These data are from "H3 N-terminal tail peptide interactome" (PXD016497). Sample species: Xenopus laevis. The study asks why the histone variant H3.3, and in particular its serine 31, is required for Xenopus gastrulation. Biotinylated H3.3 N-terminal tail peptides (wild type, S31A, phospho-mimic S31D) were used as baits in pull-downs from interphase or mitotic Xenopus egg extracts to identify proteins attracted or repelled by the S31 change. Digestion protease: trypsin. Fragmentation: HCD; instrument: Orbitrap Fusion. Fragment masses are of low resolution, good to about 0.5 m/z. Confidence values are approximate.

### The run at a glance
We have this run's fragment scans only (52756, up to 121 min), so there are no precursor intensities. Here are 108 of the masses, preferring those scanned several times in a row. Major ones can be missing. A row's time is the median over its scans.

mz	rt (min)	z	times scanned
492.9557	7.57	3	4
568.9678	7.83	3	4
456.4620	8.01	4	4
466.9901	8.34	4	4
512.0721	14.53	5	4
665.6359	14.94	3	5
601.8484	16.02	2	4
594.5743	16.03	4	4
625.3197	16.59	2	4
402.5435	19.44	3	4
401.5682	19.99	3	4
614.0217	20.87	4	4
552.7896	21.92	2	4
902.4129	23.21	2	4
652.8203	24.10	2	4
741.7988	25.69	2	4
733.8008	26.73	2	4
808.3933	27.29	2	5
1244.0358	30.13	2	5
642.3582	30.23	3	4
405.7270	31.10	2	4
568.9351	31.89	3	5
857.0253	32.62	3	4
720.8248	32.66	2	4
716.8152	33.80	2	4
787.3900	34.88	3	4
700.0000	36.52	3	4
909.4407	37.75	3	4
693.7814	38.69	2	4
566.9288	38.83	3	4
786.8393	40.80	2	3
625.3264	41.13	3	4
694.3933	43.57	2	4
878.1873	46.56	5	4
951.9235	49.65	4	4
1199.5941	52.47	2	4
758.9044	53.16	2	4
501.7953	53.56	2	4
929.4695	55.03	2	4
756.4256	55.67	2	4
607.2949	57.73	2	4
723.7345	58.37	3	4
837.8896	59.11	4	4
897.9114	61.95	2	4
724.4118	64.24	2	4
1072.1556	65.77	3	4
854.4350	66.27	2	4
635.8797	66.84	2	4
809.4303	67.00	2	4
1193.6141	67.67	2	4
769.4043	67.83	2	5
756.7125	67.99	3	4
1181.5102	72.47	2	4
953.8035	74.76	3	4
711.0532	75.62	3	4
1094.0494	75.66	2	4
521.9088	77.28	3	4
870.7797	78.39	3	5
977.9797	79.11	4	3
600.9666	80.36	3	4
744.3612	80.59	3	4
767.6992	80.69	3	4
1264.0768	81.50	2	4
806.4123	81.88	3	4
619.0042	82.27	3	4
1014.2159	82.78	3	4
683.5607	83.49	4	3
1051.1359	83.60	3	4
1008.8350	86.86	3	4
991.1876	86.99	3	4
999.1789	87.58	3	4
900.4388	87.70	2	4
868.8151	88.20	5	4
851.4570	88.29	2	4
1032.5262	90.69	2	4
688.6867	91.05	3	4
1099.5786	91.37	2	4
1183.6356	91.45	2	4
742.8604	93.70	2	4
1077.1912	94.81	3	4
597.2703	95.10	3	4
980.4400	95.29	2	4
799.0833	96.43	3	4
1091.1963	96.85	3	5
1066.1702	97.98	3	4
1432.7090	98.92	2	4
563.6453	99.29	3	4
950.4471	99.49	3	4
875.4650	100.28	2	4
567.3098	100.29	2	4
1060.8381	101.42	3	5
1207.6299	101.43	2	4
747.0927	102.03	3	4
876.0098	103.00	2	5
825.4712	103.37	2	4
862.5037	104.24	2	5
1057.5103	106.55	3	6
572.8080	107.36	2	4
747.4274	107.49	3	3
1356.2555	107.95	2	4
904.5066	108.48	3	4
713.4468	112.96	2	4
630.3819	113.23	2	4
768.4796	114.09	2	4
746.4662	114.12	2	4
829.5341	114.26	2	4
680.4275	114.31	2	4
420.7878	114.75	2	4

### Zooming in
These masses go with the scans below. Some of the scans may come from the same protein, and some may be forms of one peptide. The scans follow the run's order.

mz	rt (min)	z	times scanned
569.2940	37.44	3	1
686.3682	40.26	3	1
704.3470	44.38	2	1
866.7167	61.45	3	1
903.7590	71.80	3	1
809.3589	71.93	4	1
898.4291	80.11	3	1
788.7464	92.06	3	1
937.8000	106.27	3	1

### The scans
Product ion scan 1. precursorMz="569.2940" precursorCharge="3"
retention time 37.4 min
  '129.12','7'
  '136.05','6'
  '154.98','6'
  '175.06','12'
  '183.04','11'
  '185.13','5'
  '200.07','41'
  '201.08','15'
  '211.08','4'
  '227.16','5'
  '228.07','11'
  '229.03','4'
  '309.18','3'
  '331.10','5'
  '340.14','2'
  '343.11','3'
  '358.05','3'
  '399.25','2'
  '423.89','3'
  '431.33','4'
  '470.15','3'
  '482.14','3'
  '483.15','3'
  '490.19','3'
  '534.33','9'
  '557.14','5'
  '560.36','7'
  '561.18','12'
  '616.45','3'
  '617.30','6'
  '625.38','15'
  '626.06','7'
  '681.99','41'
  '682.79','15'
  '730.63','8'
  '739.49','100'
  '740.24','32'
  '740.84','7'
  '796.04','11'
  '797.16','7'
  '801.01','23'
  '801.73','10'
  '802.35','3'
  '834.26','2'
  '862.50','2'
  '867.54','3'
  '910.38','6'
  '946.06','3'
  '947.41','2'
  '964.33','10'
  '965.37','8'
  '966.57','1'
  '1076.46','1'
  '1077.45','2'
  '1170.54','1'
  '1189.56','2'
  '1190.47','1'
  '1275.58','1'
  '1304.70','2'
Top hit: NLDIERPSYTNLNR picked at isotope +1 (90%)
Protein: Tubulin alpha chain (XELAEV_18017872mg, A0A974HTA2)
Fragment matches: imm(Y) = 136.05; y1 = 175.06; a2 = 200.07; b2-NH3 = 211.08; b2 = 228.07; y5++ = 309.18; b3 = 343.11; y9++ = 561.18; y10-H2O++ = 616.45; y5 = 617.30; y10++ = 625.38; y11++ = 681.99; y12++ = 739.49; y13++ = 796.04; y7 = 867.54; y8 = 964.33; y8 isotope = 965.37; b10 = 1189.56; b10 isotope = 1190.47

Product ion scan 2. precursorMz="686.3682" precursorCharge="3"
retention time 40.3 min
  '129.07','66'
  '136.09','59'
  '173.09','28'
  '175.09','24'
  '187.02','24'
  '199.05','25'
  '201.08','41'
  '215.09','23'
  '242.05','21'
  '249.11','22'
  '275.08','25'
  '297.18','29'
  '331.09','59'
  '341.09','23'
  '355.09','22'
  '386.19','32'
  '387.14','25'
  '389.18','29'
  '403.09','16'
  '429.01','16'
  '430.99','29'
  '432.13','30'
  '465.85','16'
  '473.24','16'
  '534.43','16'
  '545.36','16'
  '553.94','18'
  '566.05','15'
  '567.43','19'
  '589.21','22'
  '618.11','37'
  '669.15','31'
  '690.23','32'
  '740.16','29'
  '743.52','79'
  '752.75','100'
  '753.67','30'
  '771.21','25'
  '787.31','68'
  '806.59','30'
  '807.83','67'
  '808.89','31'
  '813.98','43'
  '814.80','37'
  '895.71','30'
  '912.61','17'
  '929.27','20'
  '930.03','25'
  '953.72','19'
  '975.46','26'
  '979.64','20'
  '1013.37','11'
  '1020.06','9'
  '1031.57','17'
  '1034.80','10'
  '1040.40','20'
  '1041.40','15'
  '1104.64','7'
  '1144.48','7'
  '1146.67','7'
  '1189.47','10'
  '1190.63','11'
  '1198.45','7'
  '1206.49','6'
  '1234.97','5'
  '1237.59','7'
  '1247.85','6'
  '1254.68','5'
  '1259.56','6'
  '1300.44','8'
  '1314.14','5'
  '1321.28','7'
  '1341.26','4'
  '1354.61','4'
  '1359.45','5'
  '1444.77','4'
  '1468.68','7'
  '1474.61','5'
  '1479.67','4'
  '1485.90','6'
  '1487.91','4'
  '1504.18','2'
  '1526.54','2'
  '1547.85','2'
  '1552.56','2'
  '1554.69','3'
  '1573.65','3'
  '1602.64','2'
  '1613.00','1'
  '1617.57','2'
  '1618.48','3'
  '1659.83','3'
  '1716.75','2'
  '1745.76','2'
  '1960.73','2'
Top hit: VTNAVSPAKDVDGLTSINAGK (99%)
Protein: C-1-tetrahydrofolate synthase, cytoplasmic (mthfd1.L, Q7ZXF4)
Fragment matches: y1-H2O = 129.07; a2 = 173.09; y2-NH3 = 187.02; b2 = 201.08; y3 = 275.08; b3-H2O = 297.18; b4 = 386.19; y4 = 389.18; y9++ = 430.99; y6 = 589.21; y7 = 690.23; y15++ = 743.52; y16++ = 787.31; y19++ = 929.27; y10 = 975.46; y20++ = 979.64; y12 = 1189.47; b13-NH3 = 1237.59; b13 = 1254.68; b15 = 1468.68; y15 = 1485.90; y16-H2O = 1554.69

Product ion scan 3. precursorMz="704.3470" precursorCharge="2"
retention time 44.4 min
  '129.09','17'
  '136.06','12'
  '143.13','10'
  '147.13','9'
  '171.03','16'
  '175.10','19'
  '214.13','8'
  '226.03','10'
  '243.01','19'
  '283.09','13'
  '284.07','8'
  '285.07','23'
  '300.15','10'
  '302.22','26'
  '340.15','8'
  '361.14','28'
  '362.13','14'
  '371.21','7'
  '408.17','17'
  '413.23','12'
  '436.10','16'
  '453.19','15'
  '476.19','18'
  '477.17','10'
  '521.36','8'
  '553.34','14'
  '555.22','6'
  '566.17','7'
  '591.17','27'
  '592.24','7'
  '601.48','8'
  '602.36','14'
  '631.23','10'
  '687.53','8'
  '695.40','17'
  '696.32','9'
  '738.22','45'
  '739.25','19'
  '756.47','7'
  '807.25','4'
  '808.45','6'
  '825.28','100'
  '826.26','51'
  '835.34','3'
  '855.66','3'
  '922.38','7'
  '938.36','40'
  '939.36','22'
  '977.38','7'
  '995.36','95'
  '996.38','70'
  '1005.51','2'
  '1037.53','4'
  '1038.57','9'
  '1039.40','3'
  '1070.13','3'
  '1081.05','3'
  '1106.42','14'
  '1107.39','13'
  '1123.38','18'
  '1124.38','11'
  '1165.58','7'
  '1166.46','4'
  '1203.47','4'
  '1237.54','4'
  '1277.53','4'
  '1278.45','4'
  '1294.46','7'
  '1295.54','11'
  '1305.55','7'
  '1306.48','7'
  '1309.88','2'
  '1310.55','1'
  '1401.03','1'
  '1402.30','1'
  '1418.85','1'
Top hit: LGNQGLSFDDSVR (99%)
Protein: Heme-binding protein 1 (LOC733348, Q3KQ08)
Fragment matches: a2 = 143.13; b2 = 171.03; y1 = 175.10; b3 = 285.07; y3 = 361.14; b4 or y7++ = 413.23; b5-NH3 = 453.19; y4 = 476.19; y10-H2O++ = 553.34; a6 = 555.22; b6-NH3 = 566.17; y5 = 591.17; y5 isotope = 592.24; parent-H2O++ = 695.40; y6 = 738.22; y6 isotope = 739.25; y7-H2O = 807.25; y7 = 825.28; y7 isotope = 826.26; y8 = 938.36; y8 isotope = 939.36; y9-H2O = 977.38; y9 = 995.36; y9 isotope = 996.38; y10-NH3 or a11 = 1106.42; y10 = 1123.38; y10 isotope = 1124.38; y11 = 1237.54; y12-NH3 = 1277.53; y12 = 1294.46

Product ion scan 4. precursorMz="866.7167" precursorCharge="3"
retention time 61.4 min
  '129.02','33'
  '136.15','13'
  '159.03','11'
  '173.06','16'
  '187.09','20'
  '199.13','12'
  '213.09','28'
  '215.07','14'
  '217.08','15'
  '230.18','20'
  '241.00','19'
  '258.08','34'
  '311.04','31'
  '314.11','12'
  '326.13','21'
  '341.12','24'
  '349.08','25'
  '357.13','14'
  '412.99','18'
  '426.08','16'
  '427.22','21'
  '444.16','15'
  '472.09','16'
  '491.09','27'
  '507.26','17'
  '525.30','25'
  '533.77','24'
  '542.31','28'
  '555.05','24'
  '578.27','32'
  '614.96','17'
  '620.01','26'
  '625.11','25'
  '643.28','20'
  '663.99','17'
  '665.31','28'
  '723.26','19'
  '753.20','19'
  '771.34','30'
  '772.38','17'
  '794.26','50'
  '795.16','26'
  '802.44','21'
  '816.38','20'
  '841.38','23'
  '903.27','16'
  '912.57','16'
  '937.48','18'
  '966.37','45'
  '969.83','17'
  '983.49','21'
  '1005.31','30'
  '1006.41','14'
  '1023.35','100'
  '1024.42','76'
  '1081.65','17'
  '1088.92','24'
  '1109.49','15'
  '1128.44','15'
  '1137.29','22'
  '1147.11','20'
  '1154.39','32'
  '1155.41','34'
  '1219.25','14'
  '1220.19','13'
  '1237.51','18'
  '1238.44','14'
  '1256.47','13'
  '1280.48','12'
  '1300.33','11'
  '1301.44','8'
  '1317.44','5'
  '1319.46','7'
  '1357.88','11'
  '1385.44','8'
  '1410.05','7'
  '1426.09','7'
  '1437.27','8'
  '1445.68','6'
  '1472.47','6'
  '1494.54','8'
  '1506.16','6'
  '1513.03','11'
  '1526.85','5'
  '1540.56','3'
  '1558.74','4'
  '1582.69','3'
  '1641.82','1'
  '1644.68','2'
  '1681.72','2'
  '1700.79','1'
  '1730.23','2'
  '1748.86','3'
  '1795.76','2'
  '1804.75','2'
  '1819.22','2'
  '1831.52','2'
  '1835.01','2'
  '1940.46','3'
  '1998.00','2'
Top hit: TDPDLTQSVEQETMGTAESSAASDK (99%)
Protein: Biotin--protein ligase (hlcs.L, A0A1L8HCG6)
Fragment matches: y1-H2O = 129.02; b2 = 217.08; b3 = 314.11; y3 = 349.08; y5 = 491.09; b5 = 542.31; y6 = 578.27; b6 = 643.28; y7 = 665.31; b13++ = 723.26; b7-H2O = 753.20; b7 = 771.34; b7 isotope = 772.38; y8 = 794.26; y8 isotope = 795.16; b8-NH3 = 841.38; b17++ = 903.27; y10 = 966.37; y11 = 1023.35; y11 isotope = 1024.42; y12 = 1154.39; y13-H2O = 1237.51; y13-H2O isotope = 1238.44; y15-H2O = 1494.54; b17 = 1804.75

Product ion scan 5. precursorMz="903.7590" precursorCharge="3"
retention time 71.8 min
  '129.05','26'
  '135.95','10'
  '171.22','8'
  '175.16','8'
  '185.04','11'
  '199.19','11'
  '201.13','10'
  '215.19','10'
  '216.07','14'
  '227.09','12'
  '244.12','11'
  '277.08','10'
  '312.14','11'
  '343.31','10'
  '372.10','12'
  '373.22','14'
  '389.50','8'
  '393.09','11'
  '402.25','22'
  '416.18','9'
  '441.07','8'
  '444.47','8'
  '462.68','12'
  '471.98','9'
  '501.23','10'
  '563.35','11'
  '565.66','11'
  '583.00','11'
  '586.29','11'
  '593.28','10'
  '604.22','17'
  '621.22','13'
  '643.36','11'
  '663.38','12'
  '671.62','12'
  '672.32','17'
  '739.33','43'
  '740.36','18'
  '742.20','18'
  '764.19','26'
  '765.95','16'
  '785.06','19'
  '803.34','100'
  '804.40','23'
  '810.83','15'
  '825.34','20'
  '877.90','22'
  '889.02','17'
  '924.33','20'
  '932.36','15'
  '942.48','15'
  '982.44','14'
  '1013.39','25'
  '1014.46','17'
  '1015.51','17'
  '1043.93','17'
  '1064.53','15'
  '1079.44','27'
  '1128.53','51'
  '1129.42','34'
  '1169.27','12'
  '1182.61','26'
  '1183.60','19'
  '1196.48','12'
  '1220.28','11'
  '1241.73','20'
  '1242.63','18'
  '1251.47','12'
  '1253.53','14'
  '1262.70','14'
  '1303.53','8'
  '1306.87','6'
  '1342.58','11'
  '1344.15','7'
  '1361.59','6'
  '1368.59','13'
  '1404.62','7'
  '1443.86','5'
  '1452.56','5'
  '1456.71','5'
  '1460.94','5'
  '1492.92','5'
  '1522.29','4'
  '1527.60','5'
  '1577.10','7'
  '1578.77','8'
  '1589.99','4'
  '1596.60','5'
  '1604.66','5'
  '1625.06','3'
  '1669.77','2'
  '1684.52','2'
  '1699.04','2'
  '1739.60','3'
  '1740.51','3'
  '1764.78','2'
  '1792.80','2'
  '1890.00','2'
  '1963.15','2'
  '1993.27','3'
Top hit: AYHEQLTVADITNACFEPANQM(ox)VK (99%)
Protein: Tubulin alpha chain (tuba, P08537)
Fragment matches: y1-H2O = 129.05; imm(Y) = 135.95; b3 = 372.10; y3 = 393.09; y7++ = 402.25; b8++ = 471.98; b4 = 501.23; b11++ = 621.22; b12++ = 672.32; b6 = 742.20; b14++ = 764.19; y7 = 803.34; y7 isotope = 804.40; b7-H2O = 825.34; b8-H2O = 924.33; y8 = 932.36; b8 = 942.48; b9 = 1013.39; b9 isotope = 1014.46; y9 = 1079.44; b10 = 1128.53; b10 isotope = 1129.42; y10 = 1182.61; y10 isotope = 1183.60; b11 = 1241.73; b11 isotope = 1242.63; y11 = 1253.53; b12 = 1342.58; b13 = 1456.71; b14 = 1527.60

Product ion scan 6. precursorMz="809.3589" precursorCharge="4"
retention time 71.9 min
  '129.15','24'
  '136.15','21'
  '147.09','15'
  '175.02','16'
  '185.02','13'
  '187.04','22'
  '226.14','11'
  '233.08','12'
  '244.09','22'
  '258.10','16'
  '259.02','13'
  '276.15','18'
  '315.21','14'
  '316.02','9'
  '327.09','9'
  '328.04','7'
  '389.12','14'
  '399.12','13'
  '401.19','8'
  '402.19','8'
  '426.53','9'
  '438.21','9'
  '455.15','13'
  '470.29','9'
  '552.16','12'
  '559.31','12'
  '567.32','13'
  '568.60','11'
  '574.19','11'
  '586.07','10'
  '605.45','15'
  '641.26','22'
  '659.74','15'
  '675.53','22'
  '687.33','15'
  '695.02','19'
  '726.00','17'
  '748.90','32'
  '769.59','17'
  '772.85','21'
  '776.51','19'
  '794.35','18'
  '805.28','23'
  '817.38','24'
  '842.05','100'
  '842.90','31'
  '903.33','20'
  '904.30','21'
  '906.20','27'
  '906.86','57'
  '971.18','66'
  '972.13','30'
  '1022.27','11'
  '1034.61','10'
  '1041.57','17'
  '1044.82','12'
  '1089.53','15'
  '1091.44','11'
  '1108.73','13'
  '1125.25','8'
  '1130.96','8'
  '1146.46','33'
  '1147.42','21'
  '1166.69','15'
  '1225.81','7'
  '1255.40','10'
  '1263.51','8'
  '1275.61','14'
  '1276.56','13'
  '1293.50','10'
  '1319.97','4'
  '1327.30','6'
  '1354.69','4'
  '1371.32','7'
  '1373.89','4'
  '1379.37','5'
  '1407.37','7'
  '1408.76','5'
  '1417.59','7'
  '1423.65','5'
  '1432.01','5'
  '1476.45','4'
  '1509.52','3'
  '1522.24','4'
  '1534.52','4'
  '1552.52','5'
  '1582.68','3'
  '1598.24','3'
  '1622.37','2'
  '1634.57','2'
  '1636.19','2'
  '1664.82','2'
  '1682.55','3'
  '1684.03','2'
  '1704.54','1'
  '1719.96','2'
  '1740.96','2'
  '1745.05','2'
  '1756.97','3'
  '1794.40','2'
Top hit: AFVHWYVGEGM(ox)EEGEFSEAREDMAALEK picked at isotope +1 (35%)
Protein: Tubulin alpha chain (tuba, P08537), if the peptide is right
Fragment matches: imm(Y) = 136.15; y1 = 147.09; y2-H2O = 258.10; y2 = 276.15; y3 = 389.12; b4 = 455.15; y10++ = 567.32; b5 = 641.26; y12++ = 675.53; y13++ = 748.90; b13++ = 776.51; y15++ = 842.05; b7 = 903.33; y16++ = 906.86; y17++ = 971.18; y18++ = 1044.82; b9 = 1089.53; b10 = 1146.46; b10 isotope = 1147.42; b11-H2O = 1275.61; b11-H2O isotope = 1276.56; b11 = 1293.50; y15 = 1682.55

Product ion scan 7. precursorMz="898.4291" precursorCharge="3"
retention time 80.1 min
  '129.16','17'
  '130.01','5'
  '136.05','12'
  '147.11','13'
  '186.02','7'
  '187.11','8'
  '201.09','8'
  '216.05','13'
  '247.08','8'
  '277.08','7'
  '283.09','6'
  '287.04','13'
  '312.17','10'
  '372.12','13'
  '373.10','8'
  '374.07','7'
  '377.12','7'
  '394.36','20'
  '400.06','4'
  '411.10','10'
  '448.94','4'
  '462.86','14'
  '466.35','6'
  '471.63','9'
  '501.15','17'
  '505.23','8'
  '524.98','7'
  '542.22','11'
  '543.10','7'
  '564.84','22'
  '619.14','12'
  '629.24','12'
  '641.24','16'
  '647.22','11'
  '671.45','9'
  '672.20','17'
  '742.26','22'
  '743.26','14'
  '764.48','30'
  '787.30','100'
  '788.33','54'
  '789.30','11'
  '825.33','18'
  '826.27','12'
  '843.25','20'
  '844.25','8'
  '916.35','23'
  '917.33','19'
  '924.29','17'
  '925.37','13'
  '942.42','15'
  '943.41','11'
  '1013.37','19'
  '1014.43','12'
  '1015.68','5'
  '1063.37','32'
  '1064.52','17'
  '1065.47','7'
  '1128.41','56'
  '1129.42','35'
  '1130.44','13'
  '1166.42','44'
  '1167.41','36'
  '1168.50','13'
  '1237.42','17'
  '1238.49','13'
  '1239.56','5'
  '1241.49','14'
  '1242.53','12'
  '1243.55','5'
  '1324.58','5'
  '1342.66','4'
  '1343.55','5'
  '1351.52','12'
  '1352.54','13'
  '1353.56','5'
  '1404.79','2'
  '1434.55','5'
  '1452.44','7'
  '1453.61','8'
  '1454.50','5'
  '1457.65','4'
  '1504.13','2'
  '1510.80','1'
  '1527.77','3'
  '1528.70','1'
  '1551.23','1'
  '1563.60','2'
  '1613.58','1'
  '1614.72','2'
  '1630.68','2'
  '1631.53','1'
Against scan 5, this peptide measures about 15.99 Da lighter. The peaks in common include that scan's b8, b8++, b9, b10, b11, b12, b14 and b14++. Moved by the same mass, divided by the ion's charge: that scan's y3 to 377.12, y7 to 787.30, y7++ to 394.36, y8 to 916.35, y9 to 1063.37.
Top hit: AYHEQLTVADITNACFEPANQMVK (99%)
Protein: Tubulin alpha chain (tuba, P08537)
Fragment matches: imm(Y) = 136.05; y1 = 147.11; b3 = 372.12; y3 = 377.12; y7++ = 394.36; b8++ = 471.63; b4 = 501.15; y4 = 505.23; b10++ = 564.84; y5 = 619.14; b5 = 629.24; y6-H2O or b12++ = 672.20; b6 = 742.26; b14++ = 764.48; y7 = 787.30; y7 isotope = 788.33; b7-H2O = 825.33; b7 = 843.25; b7 isotope = 844.25; y8 = 916.35; b8-H2O = 924.29; b8 = 942.42; b8 isotope = 943.41; b9 = 1013.37; b9 isotope = 1014.43; y9 = 1063.37; y9 isotope = 1064.52; b10 = 1128.41; b10 isotope = 1129.42; y10 = 1166.42; y10 isotope = 1167.41; y11 = 1237.42; y11 isotope = 1238.49; b11 = 1241.49; b11 isotope = 1242.53; b12-H2O = 1324.58; b12 = 1342.66; y12 = 1351.52; y13-H2O = 1434.55; y13 = 1452.44; y13 isotope = 1453.61; b14 = 1527.77; b14 isotope = 1528.70; b15 = 1630.68; b15 isotope = 1631.53

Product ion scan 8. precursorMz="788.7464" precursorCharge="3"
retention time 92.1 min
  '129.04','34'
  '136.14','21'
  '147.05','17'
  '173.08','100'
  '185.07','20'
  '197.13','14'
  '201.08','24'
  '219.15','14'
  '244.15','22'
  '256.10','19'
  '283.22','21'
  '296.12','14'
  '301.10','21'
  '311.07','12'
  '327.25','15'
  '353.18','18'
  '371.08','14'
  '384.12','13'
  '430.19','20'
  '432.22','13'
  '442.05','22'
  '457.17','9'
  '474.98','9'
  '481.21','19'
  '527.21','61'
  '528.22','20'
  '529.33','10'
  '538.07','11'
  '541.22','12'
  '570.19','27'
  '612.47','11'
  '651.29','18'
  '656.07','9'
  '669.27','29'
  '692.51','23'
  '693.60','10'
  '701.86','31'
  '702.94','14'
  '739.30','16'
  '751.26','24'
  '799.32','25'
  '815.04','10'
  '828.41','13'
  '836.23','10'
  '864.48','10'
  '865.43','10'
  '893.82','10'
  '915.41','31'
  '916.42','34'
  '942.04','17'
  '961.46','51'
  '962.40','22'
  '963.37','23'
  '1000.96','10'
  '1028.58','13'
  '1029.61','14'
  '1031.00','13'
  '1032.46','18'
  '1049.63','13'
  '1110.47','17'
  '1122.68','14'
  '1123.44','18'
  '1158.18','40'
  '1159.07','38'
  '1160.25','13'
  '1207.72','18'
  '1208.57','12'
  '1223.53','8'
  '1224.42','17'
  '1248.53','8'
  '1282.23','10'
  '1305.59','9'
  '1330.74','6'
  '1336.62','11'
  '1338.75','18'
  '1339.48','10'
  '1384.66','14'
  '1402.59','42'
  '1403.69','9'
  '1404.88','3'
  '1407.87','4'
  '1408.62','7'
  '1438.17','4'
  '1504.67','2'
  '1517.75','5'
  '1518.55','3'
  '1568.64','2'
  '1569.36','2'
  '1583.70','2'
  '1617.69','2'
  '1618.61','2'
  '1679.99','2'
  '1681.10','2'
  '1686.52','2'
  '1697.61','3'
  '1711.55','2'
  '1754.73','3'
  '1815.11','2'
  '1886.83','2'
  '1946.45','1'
Top hit: AYQHAEVYFNLISSVDPGILK (99%)
Protein: MGC86379 protein (pbdc1.S, Q66IP4)
Fragment matches: y1-H2O = 129.04; imm(Y) = 136.14; y1 = 147.05; y4 = 430.19; y5 = 527.21; y5 isotope = 528.22; b10++ = 612.47; b11++ = 669.27; y13++ = 701.86; b7 = 799.32; y8 = 828.41; y9 = 915.41; y10 = 1028.58; b10 = 1223.53; b11 = 1336.62; y13 = 1402.59; y13 isotope = 1403.69

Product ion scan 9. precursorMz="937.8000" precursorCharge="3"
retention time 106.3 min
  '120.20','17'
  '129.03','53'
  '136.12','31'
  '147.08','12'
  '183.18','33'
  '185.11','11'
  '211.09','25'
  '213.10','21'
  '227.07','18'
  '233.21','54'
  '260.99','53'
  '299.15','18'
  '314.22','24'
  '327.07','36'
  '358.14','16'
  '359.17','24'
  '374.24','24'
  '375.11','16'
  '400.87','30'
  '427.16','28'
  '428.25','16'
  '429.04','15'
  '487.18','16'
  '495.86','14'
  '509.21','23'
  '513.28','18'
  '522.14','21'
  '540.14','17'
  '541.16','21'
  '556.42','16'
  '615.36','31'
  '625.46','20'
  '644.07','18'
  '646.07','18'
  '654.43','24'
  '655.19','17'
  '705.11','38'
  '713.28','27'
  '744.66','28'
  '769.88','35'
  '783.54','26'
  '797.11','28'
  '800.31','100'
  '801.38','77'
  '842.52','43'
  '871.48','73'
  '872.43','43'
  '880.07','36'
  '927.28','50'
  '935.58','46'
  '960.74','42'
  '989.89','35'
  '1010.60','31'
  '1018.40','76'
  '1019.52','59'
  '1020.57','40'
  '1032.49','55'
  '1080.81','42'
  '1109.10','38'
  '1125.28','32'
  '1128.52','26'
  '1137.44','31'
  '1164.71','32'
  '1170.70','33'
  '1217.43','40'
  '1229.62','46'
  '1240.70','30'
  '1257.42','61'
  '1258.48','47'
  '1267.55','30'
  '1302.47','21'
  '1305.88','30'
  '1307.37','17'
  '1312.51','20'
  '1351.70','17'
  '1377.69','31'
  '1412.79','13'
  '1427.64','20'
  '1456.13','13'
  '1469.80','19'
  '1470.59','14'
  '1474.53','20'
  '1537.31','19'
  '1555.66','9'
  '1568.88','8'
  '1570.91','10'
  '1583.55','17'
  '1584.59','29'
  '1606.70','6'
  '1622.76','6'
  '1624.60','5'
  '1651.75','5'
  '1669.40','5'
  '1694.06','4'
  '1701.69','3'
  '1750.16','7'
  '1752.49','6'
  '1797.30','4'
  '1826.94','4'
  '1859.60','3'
Top hit: FIIDGWHQMEPDNPLFAPSELLNK (90%)
Protein: Hydroxyacyl-coenzyme A dehydrogenase, mitochondrial (hadh.L, Q7T0N8)
Fragment matches: y1-H2O = 129.03; y1 = 147.08; y2 or b2 = 260.99; y3 or b3 = 374.24; y7++ = 400.87; y4 = 487.18; y7 = 800.31; y15++ = 842.52; y8 = 871.48; y8 isotope = 872.43; y9 = 1018.40; y9 isotope = 1019.52; b9 = 1128.52; b10 = 1257.42; b10 isotope = 1258.48; b13 = 1583.55

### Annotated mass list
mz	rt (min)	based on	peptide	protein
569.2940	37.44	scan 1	NLDIERPSYTNLNR picked at isotope +1	Tubulin alpha chain (A0A974HTA2)
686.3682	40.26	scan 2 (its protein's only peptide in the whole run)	VTNAVSPAKDVDGLTSINAGK	mthfd1.L (rests on one peptide)
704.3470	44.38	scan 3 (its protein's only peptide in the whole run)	LGNQGLSFDDSVR	Heme-binding protein 1 (Q3KQ08) (rests on one peptide)
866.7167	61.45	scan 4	TDPDLTQSVEQETMGTAESSAASDK	hlcs.L
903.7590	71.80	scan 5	AYHEQLTVADITNACFEPANQM(ox)VK	tuba
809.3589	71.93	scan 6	AFVHWYVGEGM(ox)EEGEFSEAREDMAALEK picked at isotope +1 (only a guess)	tuba, if the peptide is right
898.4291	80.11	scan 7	AYHEQLTVADITNACFEPANQMVK	tuba
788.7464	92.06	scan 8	AYQHAEVYFNLISSVDPGILK	pbdc1.S
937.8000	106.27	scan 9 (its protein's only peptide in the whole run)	FIIDGWHQMEPDNPLFAPSELLNK	hadh.L (rests on one peptide)